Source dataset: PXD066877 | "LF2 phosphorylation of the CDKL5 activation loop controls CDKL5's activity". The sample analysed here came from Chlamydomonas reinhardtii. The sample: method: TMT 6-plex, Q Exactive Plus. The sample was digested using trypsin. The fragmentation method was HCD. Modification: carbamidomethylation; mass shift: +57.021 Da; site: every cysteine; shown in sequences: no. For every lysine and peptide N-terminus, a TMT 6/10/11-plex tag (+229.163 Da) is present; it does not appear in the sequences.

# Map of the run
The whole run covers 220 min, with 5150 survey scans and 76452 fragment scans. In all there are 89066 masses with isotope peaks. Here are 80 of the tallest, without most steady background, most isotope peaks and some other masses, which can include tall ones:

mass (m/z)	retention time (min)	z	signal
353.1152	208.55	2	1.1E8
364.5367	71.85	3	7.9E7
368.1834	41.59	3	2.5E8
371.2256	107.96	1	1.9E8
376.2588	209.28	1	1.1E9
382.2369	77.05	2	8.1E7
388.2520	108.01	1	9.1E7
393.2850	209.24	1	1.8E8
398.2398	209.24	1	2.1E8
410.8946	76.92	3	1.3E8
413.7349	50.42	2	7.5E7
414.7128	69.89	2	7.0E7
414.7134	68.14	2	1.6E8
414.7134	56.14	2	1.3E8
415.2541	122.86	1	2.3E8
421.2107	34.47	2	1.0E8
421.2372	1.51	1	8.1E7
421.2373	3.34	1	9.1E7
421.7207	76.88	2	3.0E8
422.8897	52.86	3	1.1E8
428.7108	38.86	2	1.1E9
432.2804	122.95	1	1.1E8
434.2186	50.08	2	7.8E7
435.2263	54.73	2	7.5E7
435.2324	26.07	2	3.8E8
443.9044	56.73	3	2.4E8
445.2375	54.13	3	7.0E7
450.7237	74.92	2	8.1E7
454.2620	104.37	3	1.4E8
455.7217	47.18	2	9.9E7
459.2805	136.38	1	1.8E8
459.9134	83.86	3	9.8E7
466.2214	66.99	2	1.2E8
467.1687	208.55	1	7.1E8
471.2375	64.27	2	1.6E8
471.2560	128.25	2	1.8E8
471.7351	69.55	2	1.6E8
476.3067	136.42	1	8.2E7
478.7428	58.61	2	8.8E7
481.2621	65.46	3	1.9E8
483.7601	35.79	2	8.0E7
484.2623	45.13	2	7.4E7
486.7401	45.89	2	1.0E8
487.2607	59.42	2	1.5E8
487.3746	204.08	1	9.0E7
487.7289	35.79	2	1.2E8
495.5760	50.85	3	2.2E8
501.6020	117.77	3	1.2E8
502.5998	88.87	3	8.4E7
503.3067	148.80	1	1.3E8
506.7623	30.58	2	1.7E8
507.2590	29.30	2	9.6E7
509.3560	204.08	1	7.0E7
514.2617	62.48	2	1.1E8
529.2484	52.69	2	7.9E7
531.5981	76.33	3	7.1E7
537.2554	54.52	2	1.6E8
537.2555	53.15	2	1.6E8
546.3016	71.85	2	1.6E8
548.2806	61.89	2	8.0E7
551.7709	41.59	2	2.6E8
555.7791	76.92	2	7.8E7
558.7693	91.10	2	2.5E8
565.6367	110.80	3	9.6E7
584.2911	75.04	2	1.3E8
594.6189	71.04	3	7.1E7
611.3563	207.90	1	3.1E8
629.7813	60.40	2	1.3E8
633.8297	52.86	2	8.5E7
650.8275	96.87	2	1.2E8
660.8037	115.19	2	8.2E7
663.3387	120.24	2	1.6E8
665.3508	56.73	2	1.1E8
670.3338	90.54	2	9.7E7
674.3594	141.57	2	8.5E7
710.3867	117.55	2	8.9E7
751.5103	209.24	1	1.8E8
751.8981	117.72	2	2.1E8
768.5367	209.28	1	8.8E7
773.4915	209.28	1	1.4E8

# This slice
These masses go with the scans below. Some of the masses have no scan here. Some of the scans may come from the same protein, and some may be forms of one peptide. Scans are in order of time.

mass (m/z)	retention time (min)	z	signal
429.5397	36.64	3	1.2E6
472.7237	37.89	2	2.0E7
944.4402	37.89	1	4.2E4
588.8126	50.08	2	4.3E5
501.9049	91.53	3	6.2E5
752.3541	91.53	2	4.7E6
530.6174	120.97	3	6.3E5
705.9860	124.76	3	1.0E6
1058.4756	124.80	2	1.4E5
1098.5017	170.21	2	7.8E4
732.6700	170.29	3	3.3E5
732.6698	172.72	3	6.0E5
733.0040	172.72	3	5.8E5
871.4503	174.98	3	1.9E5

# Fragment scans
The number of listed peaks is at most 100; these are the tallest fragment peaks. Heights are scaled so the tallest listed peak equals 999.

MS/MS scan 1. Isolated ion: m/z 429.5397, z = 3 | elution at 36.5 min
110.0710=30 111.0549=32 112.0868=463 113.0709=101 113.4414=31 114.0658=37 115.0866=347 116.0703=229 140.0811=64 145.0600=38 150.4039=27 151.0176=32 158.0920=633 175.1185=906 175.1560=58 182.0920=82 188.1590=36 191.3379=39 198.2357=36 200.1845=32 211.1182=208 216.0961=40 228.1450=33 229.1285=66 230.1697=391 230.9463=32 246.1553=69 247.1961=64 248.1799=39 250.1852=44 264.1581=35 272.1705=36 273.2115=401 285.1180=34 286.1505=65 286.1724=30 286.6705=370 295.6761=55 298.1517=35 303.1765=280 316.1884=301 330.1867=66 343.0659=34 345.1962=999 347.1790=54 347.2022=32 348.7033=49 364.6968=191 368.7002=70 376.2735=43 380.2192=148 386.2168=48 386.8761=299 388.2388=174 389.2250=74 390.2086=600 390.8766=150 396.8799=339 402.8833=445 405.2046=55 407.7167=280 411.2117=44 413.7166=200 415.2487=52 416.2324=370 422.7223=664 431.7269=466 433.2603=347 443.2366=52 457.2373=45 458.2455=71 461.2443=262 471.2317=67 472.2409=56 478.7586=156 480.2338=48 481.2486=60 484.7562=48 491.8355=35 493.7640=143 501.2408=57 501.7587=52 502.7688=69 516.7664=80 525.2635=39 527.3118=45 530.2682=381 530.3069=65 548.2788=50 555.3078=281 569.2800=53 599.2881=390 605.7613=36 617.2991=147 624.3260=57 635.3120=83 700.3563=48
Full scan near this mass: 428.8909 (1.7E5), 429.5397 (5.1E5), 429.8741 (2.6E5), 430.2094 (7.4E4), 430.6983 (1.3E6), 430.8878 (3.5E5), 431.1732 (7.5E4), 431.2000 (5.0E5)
Fragment matches:
* 175.1185 = y1 +R
* 246.1553 = y2 +A
* 303.1765 = y3 +G
* 390.2086 = y4 +S
* 461.2443 = y5 +A
* 345.1962 = b1 +D
* 416.2324 = b2 +A
* 286.6705 = b3 2+ +R
* 330.1867 = b4 2+ +S
* 158.0920 = y1-NH3
* 228.1450 = y2-H2O
* 229.1285 = y2-NH3
* 286.1505 = y3-NH3
* 443.2366 = y5-H2O
* 530.2682 = y6-H3PO4
* 617.2991 = y7-H3PO4
* 422.7223 = y9-H3PO4 2+
* 555.3078 = b3-NH3
* 364.6968 = b5-H3PO4 2+
* 472.2409 = b8-H3PO4 2+
* 388.2388 = a2
* 396.8799 = precursor-H3PO4 3+
* 145.0600 = int(SG)
* 216.0961 = int(ASG)
* 112.0868 = R-NH3 immonium
* 230.1697 = intact tag
Call: DARSS(+79.97)ASGAR (likely); DARS(+79.97)SASGAR (unlikely)

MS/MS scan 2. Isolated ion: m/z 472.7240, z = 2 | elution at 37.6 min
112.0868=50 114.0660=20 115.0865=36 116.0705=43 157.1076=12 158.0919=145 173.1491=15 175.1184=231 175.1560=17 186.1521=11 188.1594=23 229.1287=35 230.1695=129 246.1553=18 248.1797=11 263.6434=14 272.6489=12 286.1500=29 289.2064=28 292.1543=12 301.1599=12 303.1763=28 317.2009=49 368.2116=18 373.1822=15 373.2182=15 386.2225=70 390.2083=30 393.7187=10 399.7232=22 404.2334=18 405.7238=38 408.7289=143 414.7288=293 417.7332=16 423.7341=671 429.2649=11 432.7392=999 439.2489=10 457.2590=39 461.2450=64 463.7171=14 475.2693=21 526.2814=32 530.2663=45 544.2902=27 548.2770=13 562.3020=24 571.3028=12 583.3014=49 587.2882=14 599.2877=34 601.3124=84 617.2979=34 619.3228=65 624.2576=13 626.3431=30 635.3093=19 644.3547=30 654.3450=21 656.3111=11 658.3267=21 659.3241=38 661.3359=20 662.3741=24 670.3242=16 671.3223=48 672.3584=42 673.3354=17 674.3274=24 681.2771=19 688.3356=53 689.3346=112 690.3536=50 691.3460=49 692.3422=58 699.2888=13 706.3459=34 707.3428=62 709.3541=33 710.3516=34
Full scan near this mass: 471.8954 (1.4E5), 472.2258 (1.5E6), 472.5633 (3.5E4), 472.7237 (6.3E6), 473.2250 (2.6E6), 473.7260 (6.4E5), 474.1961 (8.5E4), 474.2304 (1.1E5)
Fragment matches:
* 175.1184 = y1 +R
* 246.1553 = y2 +A
* 303.1763 = y3 +G
* 390.2083 = y4 +S
* 461.2450 = y5 +A
* 317.2009 = b1 +S
* 699.2888 = b5
* 157.1076 = y1-H2O
* 158.0919 = y1-NH3
* 229.1287 = y2-NH3
* 286.1500 = y3-NH3
* 373.1822 = y4-NH3
* 530.2663 = y6-H3PO4
* 386.2225 = b2-H3PO4
* 457.2590 = b3-H3PO4
* 544.2902 = b4-H3PO4
* 624.2576 = b4-H2O
* 601.3124 = b5-H3PO4
* 681.2771 = b5-H2O
* 289.2064 = a1
* 423.7341 = precursor-H3PO4 2+
* 463.7171 = precursor-H2O 2+
* 112.0868 = R-NH3 immonium
* 230.1695 = intact tag
Call: SS(+79.97)ASGAR (probable); S(+79.97)SASGAR (unlikely)

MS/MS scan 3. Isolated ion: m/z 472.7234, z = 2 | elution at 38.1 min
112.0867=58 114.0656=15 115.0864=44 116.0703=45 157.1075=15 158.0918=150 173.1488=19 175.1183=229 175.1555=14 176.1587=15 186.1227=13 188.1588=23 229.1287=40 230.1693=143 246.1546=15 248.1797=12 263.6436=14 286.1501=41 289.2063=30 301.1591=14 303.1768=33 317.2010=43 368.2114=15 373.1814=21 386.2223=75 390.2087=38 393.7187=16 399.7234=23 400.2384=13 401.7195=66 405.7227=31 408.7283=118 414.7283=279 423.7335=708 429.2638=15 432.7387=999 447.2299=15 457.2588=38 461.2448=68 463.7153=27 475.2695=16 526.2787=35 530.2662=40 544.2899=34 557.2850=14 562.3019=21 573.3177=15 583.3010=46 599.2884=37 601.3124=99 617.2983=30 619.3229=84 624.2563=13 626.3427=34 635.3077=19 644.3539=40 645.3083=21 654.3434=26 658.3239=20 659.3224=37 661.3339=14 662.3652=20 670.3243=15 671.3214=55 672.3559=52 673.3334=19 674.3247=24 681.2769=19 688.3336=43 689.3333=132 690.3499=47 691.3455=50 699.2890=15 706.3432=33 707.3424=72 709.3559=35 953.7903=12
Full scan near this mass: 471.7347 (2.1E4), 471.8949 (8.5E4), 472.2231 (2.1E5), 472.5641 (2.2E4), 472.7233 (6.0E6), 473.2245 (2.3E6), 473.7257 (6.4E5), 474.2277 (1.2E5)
Same precursor as scan 2. The peaks in common include that scan's b1, b5, y1, y2, y3, y4 and y5.
Fragment matches:
* 175.1183 = y1 +R
* 246.1546 = y2 +A
* 303.1768 = y3 +G
* 390.2087 = y4 +S
* 461.2448 = y5 +A
* 317.2010 = b1 +S
* 699.2890 = b5
* 157.1075 = y1-H2O
* 158.0918 = y1-NH3
* 229.1287 = y2-NH3
* 286.1501 = y3-NH3
* 373.1814 = y4-NH3
* 530.2662 = y6-H3PO4
* 386.2223 = b2-H3PO4
* 457.2588 = b3-H3PO4
* 544.2899 = b4-H3PO4
* 624.2563 = b4-H2O
* 601.3124 = b5-H3PO4
* 681.2769 = b5-H2O
* 289.2063 = a1
* 423.7335 = precursor-H3PO4 2+
* 463.7153 = precursor-H2O 2+
* 112.0867 = R-NH3 immonium
* 230.1693 = intact tag
Call: SS(+79.97)ASGAR (confident)

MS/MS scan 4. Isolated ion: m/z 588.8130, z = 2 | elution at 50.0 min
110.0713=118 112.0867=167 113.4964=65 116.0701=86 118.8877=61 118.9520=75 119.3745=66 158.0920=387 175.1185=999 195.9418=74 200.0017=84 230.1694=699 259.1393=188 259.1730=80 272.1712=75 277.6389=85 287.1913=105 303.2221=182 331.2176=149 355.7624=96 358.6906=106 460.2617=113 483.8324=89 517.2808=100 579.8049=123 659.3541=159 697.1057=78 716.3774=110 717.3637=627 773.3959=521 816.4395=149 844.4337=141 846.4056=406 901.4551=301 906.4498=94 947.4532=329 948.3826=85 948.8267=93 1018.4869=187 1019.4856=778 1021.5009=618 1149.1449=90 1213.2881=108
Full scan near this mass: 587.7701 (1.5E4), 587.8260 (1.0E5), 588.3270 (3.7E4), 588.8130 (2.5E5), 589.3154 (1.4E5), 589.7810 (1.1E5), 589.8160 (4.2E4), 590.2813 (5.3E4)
Fragment matches:
* 175.1185 = y1 +R
* 717.3637 = y9
* 846.4056 = y10 +E
* 331.2176 = b1 +T
* 460.2617 = b2 +E
* 517.2808 = b3 +G
* 659.3541 = b5 +AA
* 716.3774 = b6 +G
* 773.3959 = b7 +G
* 844.4337 = b8 +A
* 901.4551 = b9 +G
* 158.0920 = y1-NH3
* 259.1393 = y2-NH3
* 303.2221 = a1
* 816.4395 = a8
* 579.8049 = precursor-H2O 2+
* 112.0867 = R-NH3 immonium
* 230.1694 = intact tag
Call: TEGAAGGAGTR (confident)

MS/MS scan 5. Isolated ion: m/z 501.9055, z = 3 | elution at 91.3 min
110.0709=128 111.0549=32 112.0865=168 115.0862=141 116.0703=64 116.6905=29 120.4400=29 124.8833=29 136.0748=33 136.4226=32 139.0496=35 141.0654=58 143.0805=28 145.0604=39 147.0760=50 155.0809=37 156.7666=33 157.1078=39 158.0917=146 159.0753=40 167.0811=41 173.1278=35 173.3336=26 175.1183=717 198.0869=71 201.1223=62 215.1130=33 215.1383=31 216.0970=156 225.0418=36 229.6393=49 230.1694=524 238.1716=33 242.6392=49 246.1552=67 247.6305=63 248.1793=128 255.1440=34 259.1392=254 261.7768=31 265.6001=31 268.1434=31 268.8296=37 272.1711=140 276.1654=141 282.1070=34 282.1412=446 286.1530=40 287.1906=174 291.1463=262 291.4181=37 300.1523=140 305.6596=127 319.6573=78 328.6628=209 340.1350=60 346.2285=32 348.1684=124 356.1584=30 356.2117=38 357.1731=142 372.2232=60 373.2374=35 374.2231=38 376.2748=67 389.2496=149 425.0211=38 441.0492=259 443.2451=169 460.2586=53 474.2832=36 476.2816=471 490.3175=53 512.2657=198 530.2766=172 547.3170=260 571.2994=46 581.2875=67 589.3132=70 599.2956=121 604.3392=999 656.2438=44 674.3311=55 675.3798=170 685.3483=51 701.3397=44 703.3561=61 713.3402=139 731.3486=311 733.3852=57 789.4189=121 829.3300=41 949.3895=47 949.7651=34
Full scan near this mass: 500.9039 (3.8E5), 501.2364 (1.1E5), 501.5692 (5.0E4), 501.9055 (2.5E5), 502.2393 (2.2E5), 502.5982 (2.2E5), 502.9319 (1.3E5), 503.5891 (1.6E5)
Fragment matches:
* 175.1183 = y1 +R
* 276.1654 = y2 +T
* 389.2496 = y3 +L
* 476.2816 = y4 +S
* 547.3170 = y5 +A
* 604.3392 = y6 +G
* 675.3798 = y7 +A
* 789.4189 = y9 +GG
* 287.1906 = b1 +G
* 374.2231 = b2 +S
* 829.3300 = b7
* 157.1078 = y1-H2O
* 158.0917 = y1-NH3
* 259.1392 = y2-NH3
* 372.2232 = y3-NH3
* 229.6393 = y4-H2O 2+
* 356.2117 = b2-H2O
* 443.2451 = b3-H3PO4
* 530.2766 = b4-H3PO4
* 674.3311 = b6-H3PO4
* 731.3486 = b7-H3PO4
* 346.2285 = a2
* 141.0654 = int(AS-H2O)
* 145.0604 = int(SG)
* 159.0753 = int(AS)
* 173.1278 = int(SL-CO)
* 198.0869 = int(GAS-H2O)
* 201.1223 = int(SL)
* 215.1383 = int(LT)
* 216.0970 = int(GAS)
* 112.0865 = R-NH3 immonium
* 230.1694 = intact tag
Call: GSS(+79.97)SSGGAGASLTR (possible); GSSSS(+79.97)GGAGASLTR (unlikely); GSSS(+79.97)SGGAGASLTR (unlikely)

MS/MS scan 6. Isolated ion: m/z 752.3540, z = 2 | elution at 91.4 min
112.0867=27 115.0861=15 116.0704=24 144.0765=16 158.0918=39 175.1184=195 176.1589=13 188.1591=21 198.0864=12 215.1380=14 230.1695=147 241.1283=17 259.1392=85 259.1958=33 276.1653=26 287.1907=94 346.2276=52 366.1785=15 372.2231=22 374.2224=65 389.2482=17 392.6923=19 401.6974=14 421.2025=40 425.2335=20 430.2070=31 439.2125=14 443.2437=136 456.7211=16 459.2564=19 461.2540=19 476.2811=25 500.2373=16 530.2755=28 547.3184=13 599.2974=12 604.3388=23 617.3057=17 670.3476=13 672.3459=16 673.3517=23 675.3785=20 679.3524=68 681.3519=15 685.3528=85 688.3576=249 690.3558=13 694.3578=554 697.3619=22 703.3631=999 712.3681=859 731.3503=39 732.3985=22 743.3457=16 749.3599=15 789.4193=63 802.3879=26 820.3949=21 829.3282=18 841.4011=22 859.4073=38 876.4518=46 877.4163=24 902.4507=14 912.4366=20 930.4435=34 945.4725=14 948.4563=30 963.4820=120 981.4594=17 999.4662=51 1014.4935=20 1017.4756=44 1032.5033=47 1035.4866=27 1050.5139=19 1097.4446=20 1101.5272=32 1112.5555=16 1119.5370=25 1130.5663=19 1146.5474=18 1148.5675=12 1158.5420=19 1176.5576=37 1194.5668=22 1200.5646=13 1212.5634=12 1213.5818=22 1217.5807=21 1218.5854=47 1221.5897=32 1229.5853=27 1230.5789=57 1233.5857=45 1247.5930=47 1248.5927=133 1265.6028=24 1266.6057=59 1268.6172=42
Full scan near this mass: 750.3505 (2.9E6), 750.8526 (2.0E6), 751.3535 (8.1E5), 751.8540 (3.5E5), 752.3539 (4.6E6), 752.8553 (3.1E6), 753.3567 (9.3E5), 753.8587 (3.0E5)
Fragment matches:
* 175.1184 = y1 +R
* 276.1653 = y2 +T
* 389.2482 = y3 +L
* 476.2811 = y4 +S
* 547.3184 = y5 +A
* 604.3388 = y6 +G
* 675.3785 = y7 +A
* 732.3985 = y8 +G
* 789.4193 = y9 +G
* 876.4518 = y10 +S
* 963.4820 = y11 +S
* 287.1907 = b1 +G
* 374.2224 = b2 +S
* 829.3282 = b7
* 158.0918 = y1-NH3
* 259.1392 = y2-NH3
* 372.2231 = y3-NH3
* 459.2564 = y4-NH3
* 945.4725 = y11-H2O
* 1032.5033 = y12-H3PO4
* 1119.5370 = y13-H3PO4
* 443.2437 = b3-H3PO4
* 530.2755 = b4-H3PO4
* 617.3057 = b5-H3PO4
* 731.3503 = b7-H3PO4
* 802.3879 = b8-H3PO4
* 859.4073 = b9-H3PO4
* 930.4435 = b10-H3PO4
* 1017.4756 = b11-H3PO4
* 1097.4446 = b11-H2O
* 1130.5663 = b12-H3PO4
* 259.1958 = a1
* 346.2276 = a2
* 703.3631 = precursor-H3PO4 2+
* 743.3457 = precursor-H2O 2+
* 215.1380 = int(LT)
* 112.0867 = R-NH3 immonium
* 230.1695 = intact tag
Call: GSS(+79.97)SSGGAGASLTR (likely); GSSS(+79.97)SGGAGASLTR (unlikely)

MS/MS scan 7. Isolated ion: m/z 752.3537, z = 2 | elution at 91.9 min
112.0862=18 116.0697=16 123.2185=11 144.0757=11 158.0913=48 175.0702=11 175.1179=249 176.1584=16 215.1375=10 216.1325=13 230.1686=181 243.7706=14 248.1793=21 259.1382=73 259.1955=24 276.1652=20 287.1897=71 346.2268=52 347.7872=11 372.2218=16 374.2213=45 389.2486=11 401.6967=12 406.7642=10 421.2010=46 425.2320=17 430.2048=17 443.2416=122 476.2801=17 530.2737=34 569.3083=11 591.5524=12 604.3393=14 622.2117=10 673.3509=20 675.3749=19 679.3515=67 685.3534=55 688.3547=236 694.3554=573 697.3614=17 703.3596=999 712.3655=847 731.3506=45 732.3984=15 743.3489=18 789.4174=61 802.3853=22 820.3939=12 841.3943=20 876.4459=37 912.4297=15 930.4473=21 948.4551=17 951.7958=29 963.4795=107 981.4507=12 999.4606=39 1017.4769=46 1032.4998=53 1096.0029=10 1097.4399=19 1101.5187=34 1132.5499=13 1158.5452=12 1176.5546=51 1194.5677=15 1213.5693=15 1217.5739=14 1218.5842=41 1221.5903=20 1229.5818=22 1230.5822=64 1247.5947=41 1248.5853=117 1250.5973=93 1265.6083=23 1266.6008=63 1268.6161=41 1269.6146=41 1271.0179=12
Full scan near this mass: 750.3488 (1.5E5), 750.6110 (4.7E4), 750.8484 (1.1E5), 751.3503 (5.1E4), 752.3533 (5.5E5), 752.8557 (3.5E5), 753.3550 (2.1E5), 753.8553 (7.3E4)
Fragment matches:
* 175.1179 = y1 +R
* 276.1652 = y2 +T
* 389.2486 = y3 +L
* 476.2801 = y4 +S
* 604.3393 = y6 +GA
* 675.3749 = y7 +A
* 732.3984 = y8 +G
* 789.4174 = y9 +G
* 876.4459 = y10 +S
* 963.4795 = y11 +S
* 287.1897 = b1 +G
* 374.2213 = b2 +S
* 158.0913 = y1-NH3
* 259.1382 = y2-NH3
* 372.2218 = y3-NH3
* 1032.4998 = y12-H3PO4
* 443.2416 = b3-H3PO4
* 530.2737 = b4-H3PO4
* 731.3506 = b7-H3PO4
* 802.3853 = b8-H3PO4
* 930.4473 = b10-H3PO4
* 1017.4769 = b11-H3PO4
* 1097.4399 = b11-H2O
* 259.1955 = a1
* 346.2268 = a2
* 703.3596 = precursor-H3PO4 2+
* 743.3489 = precursor-H2O 2+
* 175.0702 = int(SS)
* 215.1375 = int(LT)
* 112.0862 = R-NH3 immonium
* 230.1686 = intact tag
Call: GSS(+79.97)SSGGAGASLTR (confident)

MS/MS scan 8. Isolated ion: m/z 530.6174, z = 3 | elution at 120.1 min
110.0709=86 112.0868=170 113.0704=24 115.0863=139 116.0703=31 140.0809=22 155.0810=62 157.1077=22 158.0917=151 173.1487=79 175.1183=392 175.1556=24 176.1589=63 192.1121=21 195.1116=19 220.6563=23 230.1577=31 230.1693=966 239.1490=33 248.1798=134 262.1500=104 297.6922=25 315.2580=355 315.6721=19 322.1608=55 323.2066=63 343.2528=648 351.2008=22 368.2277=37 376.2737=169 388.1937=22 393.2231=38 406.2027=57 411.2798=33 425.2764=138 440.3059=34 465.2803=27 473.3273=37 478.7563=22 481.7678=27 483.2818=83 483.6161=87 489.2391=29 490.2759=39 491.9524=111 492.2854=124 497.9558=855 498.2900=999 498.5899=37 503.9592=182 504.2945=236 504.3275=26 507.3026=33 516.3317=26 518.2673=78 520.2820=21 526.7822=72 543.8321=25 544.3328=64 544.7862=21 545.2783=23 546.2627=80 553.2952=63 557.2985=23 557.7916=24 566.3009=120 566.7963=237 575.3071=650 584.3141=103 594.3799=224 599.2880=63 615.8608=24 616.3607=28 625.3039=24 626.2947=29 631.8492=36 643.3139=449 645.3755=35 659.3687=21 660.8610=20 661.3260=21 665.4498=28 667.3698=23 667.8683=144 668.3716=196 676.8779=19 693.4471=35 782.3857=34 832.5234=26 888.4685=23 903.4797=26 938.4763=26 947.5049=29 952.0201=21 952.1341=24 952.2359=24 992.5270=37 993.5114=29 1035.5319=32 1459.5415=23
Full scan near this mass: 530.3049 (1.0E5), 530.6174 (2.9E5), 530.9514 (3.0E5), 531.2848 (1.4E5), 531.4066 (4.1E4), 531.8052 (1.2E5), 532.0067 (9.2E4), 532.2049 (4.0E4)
Fragment matches:
* 175.1183 = y1 +R
* 262.1500 = y2 +S
* 406.2027 = y4 +GS
* 343.2528 = b1 +L
* 440.3059 = b2 +P
* 594.3799 = b4 +PG
* 693.4471 = b5 +V
* 425.2764 = b6 2+ +R
* 157.1077 = y1-H2O
* 158.0917 = y1-NH3
* 388.1937 = y4-H2O
* 489.2391 = y5-H3PO4
* 546.2627 = y6-H3PO4
* 643.3139 = y7-H3PO4
* 322.1608 = y7-H3PO4 2+
* 526.7822 = y11-H3PO4 2+
* 575.3071 = y12-H3PO4 2+
* 832.5234 = b6-NH3
* 543.8321 = b9-H3PO4 2+
* 615.8608 = b11-H3PO4 2+
* 659.3687 = b12-H3PO4 2+
* 315.2580 = a1
* 665.4498 = a5
* 497.9558 = precursor-H3PO4 3+
* 155.0810 = int(PG)
* 195.1116 = int(PP)
* 351.2008 = int(PPGV)
* 507.3026 = int(PPGVR)
* 112.0868 = R-NH3 immonium
* 230.1693 = intact tag
* 498.2900 = precursor-H3PO4 3+ iso1
* 616.3607 = b11-H3PO4 2+ iso1
Call: LPPGVRPGT(+79.97)GSSR (confident)

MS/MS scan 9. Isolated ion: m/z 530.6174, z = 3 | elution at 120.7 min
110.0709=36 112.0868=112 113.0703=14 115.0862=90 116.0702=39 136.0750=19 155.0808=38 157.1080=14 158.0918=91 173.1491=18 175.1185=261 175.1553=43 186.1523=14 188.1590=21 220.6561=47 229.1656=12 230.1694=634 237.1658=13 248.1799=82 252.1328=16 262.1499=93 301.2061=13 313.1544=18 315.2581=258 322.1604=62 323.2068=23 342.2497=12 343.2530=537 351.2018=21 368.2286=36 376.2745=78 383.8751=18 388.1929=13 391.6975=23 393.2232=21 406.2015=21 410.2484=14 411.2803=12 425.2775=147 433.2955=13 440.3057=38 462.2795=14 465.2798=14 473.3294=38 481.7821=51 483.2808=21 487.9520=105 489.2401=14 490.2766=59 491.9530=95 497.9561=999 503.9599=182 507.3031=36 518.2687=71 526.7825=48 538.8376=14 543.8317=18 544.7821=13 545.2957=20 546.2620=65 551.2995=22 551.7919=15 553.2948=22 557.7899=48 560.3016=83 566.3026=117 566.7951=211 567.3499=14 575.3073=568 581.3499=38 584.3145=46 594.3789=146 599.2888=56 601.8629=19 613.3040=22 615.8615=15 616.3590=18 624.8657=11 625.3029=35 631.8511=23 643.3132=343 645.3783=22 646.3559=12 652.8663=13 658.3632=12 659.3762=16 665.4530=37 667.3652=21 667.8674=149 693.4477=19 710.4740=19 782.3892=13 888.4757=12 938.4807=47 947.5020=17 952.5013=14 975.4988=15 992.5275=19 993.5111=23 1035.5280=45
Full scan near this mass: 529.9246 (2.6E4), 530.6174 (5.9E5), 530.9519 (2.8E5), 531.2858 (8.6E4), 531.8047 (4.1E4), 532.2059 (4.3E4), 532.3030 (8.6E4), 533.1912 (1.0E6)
Same precursor as scan 8. Recurring here: scan 8's b1, b2, b4, b5, b6 2+, y1, y2 and y4.
Fragment matches:
* 175.1185 = y1 +R
* 262.1499 = y2 +S
* 406.2015 = y4 +GS
* 343.2530 = b1 +L
* 440.3057 = b2 +P
* 594.3789 = b4 +PG
* 693.4477 = b5 +V
* 425.2775 = b6 2+ +R
* 157.1080 = y1-H2O
* 158.0918 = y1-NH3
* 388.1929 = y4-H2O
* 489.2401 = y5-H3PO4
* 546.2620 = y6-H3PO4
* 643.3132 = y7-H3PO4
* 322.1604 = y7-H3PO4 2+
* 526.7825 = y11-H3PO4 2+
* 575.3073 = y12-H3PO4 2+
* 543.8317 = b9-H3PO4 2+
* 615.8615 = b11-H3PO4 2+
* 659.3762 = b12-H3PO4 2+
* 315.2581 = a1
* 665.4530 = a5
* 497.9561 = precursor-H3PO4 3+
* 155.0808 = int(PG)
* 252.1328 = int(PPG)
* 351.2018 = int(PPGV)
* 410.2484 = int(PGVR)
* 507.3031 = int(PPGVR)
* 112.0868 = R-NH3 immonium
* 230.1694 = intact tag
* 616.3590 = b11-H3PO4 2+ iso1
Call: LPPGVRPGT(+79.97)GSSR (possible); LPPGVRPGTGS(+79.97)SR (unlikely)

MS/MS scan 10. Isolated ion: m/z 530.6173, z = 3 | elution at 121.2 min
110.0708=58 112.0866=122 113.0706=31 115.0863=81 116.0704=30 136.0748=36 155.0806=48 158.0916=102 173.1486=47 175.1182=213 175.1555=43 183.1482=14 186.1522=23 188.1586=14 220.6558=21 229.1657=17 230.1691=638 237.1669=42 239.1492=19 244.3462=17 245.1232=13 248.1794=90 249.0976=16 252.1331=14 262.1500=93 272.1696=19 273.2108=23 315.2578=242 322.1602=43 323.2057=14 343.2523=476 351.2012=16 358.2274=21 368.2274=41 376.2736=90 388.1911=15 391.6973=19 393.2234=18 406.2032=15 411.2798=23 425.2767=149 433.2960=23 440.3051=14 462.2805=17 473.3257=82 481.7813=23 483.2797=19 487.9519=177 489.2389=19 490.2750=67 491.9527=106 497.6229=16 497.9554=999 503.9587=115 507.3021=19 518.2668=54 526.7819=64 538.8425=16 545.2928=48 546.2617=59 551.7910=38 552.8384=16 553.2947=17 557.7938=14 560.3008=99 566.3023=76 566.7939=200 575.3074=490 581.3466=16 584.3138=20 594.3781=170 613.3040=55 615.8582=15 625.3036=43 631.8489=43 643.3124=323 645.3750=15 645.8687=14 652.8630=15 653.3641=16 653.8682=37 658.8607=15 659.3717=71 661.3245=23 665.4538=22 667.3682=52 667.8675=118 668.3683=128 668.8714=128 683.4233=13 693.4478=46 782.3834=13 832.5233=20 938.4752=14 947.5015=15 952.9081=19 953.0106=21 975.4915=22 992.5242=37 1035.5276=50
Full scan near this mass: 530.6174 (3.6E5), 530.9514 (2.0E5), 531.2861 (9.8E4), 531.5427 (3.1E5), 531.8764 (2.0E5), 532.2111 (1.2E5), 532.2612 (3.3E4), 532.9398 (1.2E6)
Same precursor as scan 8. A modification may sit on another residue here, which would move the fragments between the two sites. The peaks in common include that scan's b1, b2, b4, b5, b6 2+, y1 and y2.
Fragment matches:
* 175.1182 = y1 +R
* 262.1500 = y2 +S
* 343.2523 = b1 +L
* 440.3051 = b2 +P
* 594.3781 = b4 +PG
* 693.4478 = b5 +V
* 425.2767 = b6 2+ +R
* 552.8384 = b9 2+ +PGT
* 581.3466 = b10 2+ +G
* 158.0916 = y1-NH3
* 245.1232 = y2-NH3
* 388.1911 = y4-H3PO4
* 489.2389 = y5-H3PO4
* 546.2617 = y6-H3PO4
* 643.3124 = y7-H3PO4
* 322.1602 = y7-H3PO4 2+
* 526.7819 = y11-H3PO4 2+
* 575.3074 = y12-H3PO4 2+
* 832.5233 = b6-NH3
* 615.8582 = b11-H3PO4 2+
* 659.3717 = b12-H3PO4 2+
* 315.2578 = a1
* 665.4538 = a5
* 497.9554 = precursor-H3PO4 3+
* 155.0806 = int(PG)
* 252.1331 = int(PPG)
* 351.2012 = int(PPGV)
* 507.3021 = int(PPGVR)
* 112.0866 = R-NH3 immonium
* 230.1691 = intact tag
Call: LPPGVRPGTGS(+79.97)SR (probable); LPPGVRPGT(+79.97)GSSR (unlikely)

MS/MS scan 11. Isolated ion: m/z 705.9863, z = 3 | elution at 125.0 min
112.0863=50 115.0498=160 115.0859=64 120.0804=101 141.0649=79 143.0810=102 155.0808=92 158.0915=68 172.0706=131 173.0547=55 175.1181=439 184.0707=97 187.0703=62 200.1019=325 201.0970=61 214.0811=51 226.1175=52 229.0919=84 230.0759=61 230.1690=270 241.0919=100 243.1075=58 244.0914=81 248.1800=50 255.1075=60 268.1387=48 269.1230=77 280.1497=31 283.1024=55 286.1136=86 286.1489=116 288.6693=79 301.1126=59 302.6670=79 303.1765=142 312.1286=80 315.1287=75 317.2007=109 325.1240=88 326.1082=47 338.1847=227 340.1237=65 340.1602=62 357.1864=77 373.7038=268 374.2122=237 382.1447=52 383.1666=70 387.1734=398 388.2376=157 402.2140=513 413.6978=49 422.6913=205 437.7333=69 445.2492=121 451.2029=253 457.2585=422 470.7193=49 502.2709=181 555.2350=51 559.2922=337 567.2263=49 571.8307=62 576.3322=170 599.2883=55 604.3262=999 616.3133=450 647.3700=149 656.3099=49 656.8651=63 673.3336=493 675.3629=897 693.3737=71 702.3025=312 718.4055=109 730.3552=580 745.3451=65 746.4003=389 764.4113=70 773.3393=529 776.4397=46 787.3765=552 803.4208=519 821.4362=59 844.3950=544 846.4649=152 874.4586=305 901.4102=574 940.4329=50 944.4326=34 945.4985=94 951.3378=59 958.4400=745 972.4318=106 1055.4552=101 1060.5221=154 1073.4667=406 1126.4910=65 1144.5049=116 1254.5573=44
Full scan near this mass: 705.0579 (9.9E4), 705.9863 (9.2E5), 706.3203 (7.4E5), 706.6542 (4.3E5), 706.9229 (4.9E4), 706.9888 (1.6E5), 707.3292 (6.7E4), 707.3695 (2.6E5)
Fragment matches:
* 175.1181 = y1 +R
* 303.1765 = y2 +Q
* 374.2122 = y3 +A
* 445.2492 = y4 +A
* 502.2709 = y5 +G
* 559.2922 = y6 +G
* 280.1497 = y6 2+
* 616.3133 = y7 +G
* 673.3336 = y8 +G
* 730.3552 = y9 +G
* 787.3765 = y10 +G
* 958.4400 = y13 +GGG
* 1073.4667 = y14 +N(+0.98)
* 1144.5049 = y15 +A
* 317.2007 = b1 +S
* 388.2376 = b2 +A
* 555.2350 = b3 +S(+79.97)
* 702.3025 = b4 +F
* 773.3393 = b5 +A
* 972.4318 = b8 +AGA
* 158.0915 = y1-NH3
* 286.1489 = y2-NH3
* 357.1864 = y3-NH3
* 599.2883 = y7-NH3
* 656.3099 = y8-NH3
* 457.2585 = b3-H3PO4
* 604.3262 = b4-H3PO4
* 675.3629 = b5-H3PO4
* 746.4003 = b6-H3PO4
* 803.4208 = b7-H3PO4
* 874.4586 = b8-H3PO4
* 945.4985 = b9-H3PO4
* 1060.5221 = b10-H3PO4
* 745.3451 = a5
* 115.0498 = int(GG)
* 115.0859 = int(AA-CO)
* 143.0810 = int(AA)
* 172.0706 = int(GGG)
* 173.0547 = int(N(+0.98)G)
* 187.0703 = int(AN(+0.98))
* 200.1019 = int(AQ)
* 229.0919 = int(GGGG)
* 230.0759 = int(N(+0.98)GG)
* 243.1075 = int(GGGA)
* 244.0914 = int(AN(+0.98)G)
* 301.1126 = int(AN(+0.98)GG)
* 315.1287 = int(GAAN(+0.98))
* 112.0863 = R-NH3 immonium
* 120.0804 = F immonium
* 230.1690 = intact tag
Call: SAS(+79.97)FAAGAAN(+0.98)GGGGGGGGGAAQR (probable)

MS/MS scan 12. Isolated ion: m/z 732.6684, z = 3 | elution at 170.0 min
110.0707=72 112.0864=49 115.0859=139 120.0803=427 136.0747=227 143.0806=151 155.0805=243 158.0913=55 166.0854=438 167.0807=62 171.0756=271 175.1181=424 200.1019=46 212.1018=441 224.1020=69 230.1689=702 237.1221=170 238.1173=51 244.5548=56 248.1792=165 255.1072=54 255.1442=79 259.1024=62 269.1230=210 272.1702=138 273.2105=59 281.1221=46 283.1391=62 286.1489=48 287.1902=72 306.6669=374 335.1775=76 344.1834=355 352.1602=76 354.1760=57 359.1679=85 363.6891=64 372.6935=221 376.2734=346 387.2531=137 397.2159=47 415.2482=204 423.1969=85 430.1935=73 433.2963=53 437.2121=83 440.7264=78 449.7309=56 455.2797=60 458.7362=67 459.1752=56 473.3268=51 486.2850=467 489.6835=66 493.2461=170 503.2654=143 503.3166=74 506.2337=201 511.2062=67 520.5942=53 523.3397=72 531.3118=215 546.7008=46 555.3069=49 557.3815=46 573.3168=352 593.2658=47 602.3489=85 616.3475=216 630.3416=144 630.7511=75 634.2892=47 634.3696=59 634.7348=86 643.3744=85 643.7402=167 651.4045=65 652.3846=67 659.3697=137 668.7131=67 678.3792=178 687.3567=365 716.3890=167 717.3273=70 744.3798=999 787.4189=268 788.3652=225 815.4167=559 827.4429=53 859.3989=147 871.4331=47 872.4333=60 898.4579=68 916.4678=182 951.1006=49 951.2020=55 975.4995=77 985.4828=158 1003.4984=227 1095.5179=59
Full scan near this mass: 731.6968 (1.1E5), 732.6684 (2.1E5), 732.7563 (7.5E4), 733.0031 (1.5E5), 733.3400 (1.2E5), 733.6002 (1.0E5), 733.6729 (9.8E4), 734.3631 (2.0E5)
Fragment matches:
* 166.0854 = y1 +F
* 237.1221 = y2 +A
* 287.1902 = b1 +G
* 415.2482 = b3 +GA
* 486.2850 = b4 +A
* 573.3168 = b5 +S
* 630.3416 = b6 +G
* 687.3567 = b7 +G
* 744.3798 = b8 +G
* 815.4167 = b9 +A
* 916.4678 = b10 +T
* 1003.4984 = b11 +S
* 1095.5179 = y14-H3PO4
* 555.3069 = b5-H2O
* 898.4579 = b10-H2O
* 985.4828 = b11-H2O
* 387.2531 = a3
* 716.3890 = a8
* 787.4189 = a9
* 975.4995 = a11
* 200.1019 = int(GAA)
* 212.1018 = int(PGG)
* 259.1024 = int(SGGG)
* 269.1230 = int(PGGG)
* 283.1391 = int(GGPA)
* 354.1760 = int(PGGAA)
* 437.2121 = int(PGGGPA)
* 120.0803 = F immonium
* 230.1689 = intact tag
Call: GGAASGGGATSPGGGPAS(+79.97)PGGAAAF (probable)

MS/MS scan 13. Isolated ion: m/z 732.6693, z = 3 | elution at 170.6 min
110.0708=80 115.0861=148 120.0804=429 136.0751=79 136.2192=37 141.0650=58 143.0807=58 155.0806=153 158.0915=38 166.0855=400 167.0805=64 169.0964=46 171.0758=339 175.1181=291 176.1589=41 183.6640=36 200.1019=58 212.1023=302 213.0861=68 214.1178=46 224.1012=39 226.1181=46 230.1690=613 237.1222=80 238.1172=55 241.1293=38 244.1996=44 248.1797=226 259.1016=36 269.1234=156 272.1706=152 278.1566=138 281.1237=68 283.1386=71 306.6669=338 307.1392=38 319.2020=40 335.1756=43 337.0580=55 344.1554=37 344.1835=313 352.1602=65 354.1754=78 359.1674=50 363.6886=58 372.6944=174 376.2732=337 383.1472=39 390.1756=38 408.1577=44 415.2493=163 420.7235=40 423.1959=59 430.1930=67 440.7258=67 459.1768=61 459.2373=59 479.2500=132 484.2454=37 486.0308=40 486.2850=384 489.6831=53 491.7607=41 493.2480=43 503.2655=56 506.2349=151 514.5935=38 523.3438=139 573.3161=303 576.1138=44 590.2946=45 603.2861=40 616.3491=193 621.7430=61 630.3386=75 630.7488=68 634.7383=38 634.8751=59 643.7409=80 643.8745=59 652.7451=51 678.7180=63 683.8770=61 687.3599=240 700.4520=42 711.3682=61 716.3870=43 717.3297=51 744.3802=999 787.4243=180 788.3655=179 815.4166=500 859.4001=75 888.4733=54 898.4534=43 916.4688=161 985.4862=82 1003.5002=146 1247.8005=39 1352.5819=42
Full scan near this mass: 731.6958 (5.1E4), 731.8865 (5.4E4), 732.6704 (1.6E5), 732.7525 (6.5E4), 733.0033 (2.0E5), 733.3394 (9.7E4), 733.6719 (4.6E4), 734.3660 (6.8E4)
The same precursor as scan 12. Recurring here: that scan's b6, b7, b8, b9, b10, b11, y1 and y2.
Fragment matches:
* 166.0855 = y1 +F
* 237.1222 = y2 +A
* 590.2946 = y7
* 415.2493 = b3 +GGA
* 486.2850 = b4 +A
* 573.3161 = b5 +S
* 630.3386 = b6 +G
* 687.3599 = b7 +G
* 744.3802 = b8 +G
* 815.4166 = b9 +A
* 916.4688 = b10 +T
* 1003.5002 = b11 +S
* 898.4534 = b10-H2O
* 985.4862 = b11-H2O
* 716.3870 = a8
* 787.4243 = a9
* 888.4733 = a10
* 200.1019 = int(GAA)
* 212.1023 = int(PGG)
* 214.1178 = int(AAA)
* 226.1181 = int(GPA)
* 259.1016 = int(SGGG)
* 269.1234 = int(PGGG)
* 283.1386 = int(GGPA)
* 354.1754 = int(PGGAA)
* 120.0804 = F immonium
* 230.1690 = intact tag
Call: GGAASGGGATSPGGGPAS(+79.97)PGGAAAF (confident)

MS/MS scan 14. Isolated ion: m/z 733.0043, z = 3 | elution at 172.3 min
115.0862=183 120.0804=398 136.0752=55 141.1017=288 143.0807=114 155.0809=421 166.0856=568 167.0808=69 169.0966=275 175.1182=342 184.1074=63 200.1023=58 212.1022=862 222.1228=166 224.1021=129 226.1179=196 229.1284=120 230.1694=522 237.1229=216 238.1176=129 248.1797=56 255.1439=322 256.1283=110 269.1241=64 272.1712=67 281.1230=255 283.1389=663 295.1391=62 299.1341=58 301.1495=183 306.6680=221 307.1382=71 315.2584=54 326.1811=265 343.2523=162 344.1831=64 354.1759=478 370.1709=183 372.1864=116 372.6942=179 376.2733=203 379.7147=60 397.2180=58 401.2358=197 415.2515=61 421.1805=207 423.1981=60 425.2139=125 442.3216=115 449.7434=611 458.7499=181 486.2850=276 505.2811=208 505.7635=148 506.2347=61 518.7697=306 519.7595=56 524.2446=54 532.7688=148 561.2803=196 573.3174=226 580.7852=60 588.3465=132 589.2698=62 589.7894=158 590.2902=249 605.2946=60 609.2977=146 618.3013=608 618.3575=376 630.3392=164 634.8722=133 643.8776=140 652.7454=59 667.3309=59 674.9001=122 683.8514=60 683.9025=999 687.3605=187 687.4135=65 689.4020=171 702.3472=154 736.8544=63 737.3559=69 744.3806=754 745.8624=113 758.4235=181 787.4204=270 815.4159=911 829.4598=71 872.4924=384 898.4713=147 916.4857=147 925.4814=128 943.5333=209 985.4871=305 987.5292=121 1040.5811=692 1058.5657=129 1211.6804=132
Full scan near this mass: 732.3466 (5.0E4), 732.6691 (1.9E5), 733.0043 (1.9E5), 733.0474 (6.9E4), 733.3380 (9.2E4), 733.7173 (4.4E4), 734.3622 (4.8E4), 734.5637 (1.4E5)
Fragment matches:
* 166.0856 = y1 +F
* 237.1229 = y2 +A
* 590.2902 = y7
* 415.2515 = b3 +GGA
* 486.2850 = b4 +A
* 573.3174 = b5 +S
* 630.3392 = b6 +G
* 687.3605 = b7 +G
* 744.3806 = b8 +G
* 815.4159 = b9 +A
* 985.4871 = b11-H3PO4
* 787.4204 = a9
* 200.1023 = int(GAA)
* 212.1022 = int(PGG)
* 226.1179 = int(GPA)
* 238.1176 = int(PAS-H2O)
* 256.1283 = int(PAS)
* 269.1241 = int(PGGG)
* 283.1389 = int(GGPA)
* 299.1341 = int(SPGG)
* 354.1759 = int(PGGAA)
* 425.2139 = int(PGGAAA)
* 120.0804 = F immonium
* 230.1694 = intact tag
Call: GGAASGGGATS(+79.97)PGGGPASPGGAAAF as its M+1 isotope (likely); GGAASGGGATSPGGGPAS(+79.97)PGGAAAF as its M+1 isotope (unlikely); GGAASGGGAT(+79.97)SPGGGPASPGGAAAF as its M+1 isotope (unlikely)

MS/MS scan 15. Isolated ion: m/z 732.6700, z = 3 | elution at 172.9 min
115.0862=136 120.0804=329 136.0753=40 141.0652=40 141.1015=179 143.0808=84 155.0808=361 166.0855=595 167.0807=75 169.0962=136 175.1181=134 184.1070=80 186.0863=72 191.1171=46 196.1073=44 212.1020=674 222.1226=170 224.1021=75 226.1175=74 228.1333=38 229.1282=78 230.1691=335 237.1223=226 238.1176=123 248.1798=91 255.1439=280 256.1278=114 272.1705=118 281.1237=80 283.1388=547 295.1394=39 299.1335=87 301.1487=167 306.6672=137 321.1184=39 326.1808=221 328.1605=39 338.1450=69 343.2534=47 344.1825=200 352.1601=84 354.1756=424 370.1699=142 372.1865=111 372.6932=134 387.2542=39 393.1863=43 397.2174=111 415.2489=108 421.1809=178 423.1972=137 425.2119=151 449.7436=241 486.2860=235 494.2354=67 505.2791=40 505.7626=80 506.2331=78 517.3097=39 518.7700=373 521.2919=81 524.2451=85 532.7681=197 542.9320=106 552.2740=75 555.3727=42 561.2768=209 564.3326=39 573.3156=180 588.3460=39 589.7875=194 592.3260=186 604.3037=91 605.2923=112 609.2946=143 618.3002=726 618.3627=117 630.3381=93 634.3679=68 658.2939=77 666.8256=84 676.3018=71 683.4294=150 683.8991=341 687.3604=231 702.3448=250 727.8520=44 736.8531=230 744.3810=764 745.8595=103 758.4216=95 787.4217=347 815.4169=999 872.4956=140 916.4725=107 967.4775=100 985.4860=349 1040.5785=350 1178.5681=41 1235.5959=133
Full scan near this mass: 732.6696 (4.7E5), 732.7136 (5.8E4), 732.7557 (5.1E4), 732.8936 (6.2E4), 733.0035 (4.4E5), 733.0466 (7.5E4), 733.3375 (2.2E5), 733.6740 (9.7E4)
The same precursor as scan 13, but 2 min later. A modification may sit on another residue here, which would move the fragments between the two sites. Shared peaks include scan 13's b5, b6, b7, b8, b9, b10, y1 and y2.
Fragment matches:
* 166.0855 = y1 +F
* 237.1223 = y2 +A
* 415.2489 = b3 +GGA
* 486.2860 = b4 +A
* 573.3156 = b5 +S
* 630.3381 = b6 +G
* 687.3604 = b7 +G
* 744.3810 = b8 +G
* 815.4169 = b9 +A
* 916.4725 = b10 +T
* 985.4860 = b11-H3PO4
* 387.2542 = a3
* 787.4217 = a9
* 186.0863 = int(GGA)
* 212.1020 = int(PGG)
* 226.1175 = int(GPA)
* 238.1176 = int(PAS-H2O)
* 256.1278 = int(PAS)
* 283.1388 = int(GGPA)
* 299.1335 = int(SPGG)
* 354.1756 = int(PGGAA)
* 425.2119 = int(PGGAAA)
* 120.0804 = F immonium
* 230.1691 = intact tag
Call: GGAASGGGATS(+79.97)PGGGPASPGGAAAF (likely); GGAASGGGATSPGGGPAS(+79.97)PGGAAAF (unlikely)

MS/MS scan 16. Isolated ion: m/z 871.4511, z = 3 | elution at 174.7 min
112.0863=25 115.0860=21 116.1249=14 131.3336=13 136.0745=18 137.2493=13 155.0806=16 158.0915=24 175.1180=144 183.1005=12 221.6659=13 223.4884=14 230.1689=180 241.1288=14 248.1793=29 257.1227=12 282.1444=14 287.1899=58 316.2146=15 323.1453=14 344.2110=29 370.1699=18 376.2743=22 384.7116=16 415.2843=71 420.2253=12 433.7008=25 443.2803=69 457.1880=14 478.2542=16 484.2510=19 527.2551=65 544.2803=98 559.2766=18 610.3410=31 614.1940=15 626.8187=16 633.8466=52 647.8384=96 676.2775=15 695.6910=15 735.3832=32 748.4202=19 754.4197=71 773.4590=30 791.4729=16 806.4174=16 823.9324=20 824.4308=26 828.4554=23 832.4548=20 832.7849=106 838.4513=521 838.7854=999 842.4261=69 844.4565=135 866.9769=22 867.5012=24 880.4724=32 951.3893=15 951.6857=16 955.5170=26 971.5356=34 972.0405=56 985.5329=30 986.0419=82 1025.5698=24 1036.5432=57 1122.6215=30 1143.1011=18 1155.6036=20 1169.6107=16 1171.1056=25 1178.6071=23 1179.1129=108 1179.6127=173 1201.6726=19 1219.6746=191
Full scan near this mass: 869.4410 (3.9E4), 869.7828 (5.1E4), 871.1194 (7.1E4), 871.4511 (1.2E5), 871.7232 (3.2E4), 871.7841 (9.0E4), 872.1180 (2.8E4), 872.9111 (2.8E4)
Fragment matches:
* 175.1180 = y1 +R
* 544.2803 = y5
* 754.4197 = y7 +PL
* 867.5012 = y8 +L
* 1025.5698 = y10 +SA
* 1122.6215 = y11 +P
* 1219.6746 = y12 +P
* 610.3410 = y12 2+
* 287.1899 = b1 +G
* 344.2110 = b2 +G
* 443.2803 = b3 +V
* 842.4261 = b10
* 955.5170 = b11 +L
* 158.0915 = y1-NH3
* 527.2551 = y5-NH3
* 1201.6726 = y12-H2O
* 647.8384 = b15-H3PO4 2+
* 823.9324 = b19-H3PO4 2+
* 880.4724 = b20-H3PO4 2+
* 985.5329 = b22-H3PO4 2+
* 316.2146 = a2
* 415.2843 = a3
* 838.4513 = precursor-H3PO4 3+
* 282.1444 = int(PPS)
* 370.1699 = int(PGSQ)
* 112.0863 = R-NH3 immonium
* 230.1689 = intact tag
* 824.4308 = b19-H3PO4 2+ iso1
* 838.7854 = precursor-H3PO4 3+ iso1
* 986.0419 = b22-H3PO4 2+ iso1
Call: GGVGGGGGGGLGGS(+79.97)RPPSALPLPGSQR as its M+1 isotope (probable)

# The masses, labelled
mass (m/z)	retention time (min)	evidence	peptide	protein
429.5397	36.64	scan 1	DARSS(+79.97)ASGAR (site uncertain)	Cilia- and flagella-associated protein 43 (A0A2K3DHL8)
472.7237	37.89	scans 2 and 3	SS(+79.97)ASGAR	Cilia- and flagella-associated protein 43 (A0A2K3DHL8)
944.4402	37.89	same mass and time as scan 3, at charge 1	SS(+79.97)ASGAR	Cilia- and flagella-associated protein 43 (A0A2K3DHL8)
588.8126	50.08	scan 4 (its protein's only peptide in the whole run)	TEGAAGGAGTR	DHC10 (rests on one peptide)
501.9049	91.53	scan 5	GSS(+79.97)SSGGAGASLTR (site uncertain)	Cilia- and flagella-associated protein 43 (A0A2K3DHL8)
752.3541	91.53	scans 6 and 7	GSS(+79.97)SSGGAGASLTR	Cilia- and flagella-associated protein 43 (A0A2K3DHL8)
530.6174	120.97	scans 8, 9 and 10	LPPGVRPGT(+79.97)GSSR	Cilia- and flagella-associated protein 43 (A0A2K3DHL8)
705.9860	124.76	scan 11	SAS(+79.97)FAAGAAN(+0.98)GGGGGGGGGAAQR	Cilia- and flagella-associated protein 43 (A0A2K3DHL8)
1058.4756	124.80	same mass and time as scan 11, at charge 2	SAS(+79.97)FAAGAAN(+0.98)GGGGGGGGGAAQR	Cilia- and flagella-associated protein 43 (A0A2K3DHL8)
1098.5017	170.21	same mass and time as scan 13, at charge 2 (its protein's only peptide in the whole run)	GGAASGGGATSPGGGPAS(+79.97)PGGAAAF	Uncharacterized protein (A8J1I7) (rests on one peptide)
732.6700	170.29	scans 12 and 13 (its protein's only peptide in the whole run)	GGAASGGGATSPGGGPAS(+79.97)PGGAAAF	Uncharacterized protein (A8J1I7) (rests on one peptide)
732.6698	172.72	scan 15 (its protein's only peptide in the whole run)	GGAASGGGATS(+79.97)PGGGPASPGGAAAF (site uncertain)	Uncharacterized protein (A8J1I7) (rests on one peptide)
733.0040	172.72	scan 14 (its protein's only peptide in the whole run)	GGAASGGGATS(+79.97)PGGGPASPGGAAAF as its M+1 isotope (site uncertain)	Uncharacterized protein (A8J1I7) (rests on one peptide)
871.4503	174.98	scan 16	GGVGGGGGGGLGGS(+79.97)RPPSALPLPGSQR as its M+1 isotope	Cilia- and flagella-associated protein 43 (A0A2K3DHL8)

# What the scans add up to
- Scans 1, 2, 3, 5, 6, 7, 8, 9, 10, 11 and 16: 6 peptides of Cilia- and flagella-associated protein 43 (CHLRE_08g374700v5, A0A2K3DHL8). These scans cover residues 2017-2039, 2152-2161, 2500-2526, 2574-2587 and 2616-2628 of its 2630 residues.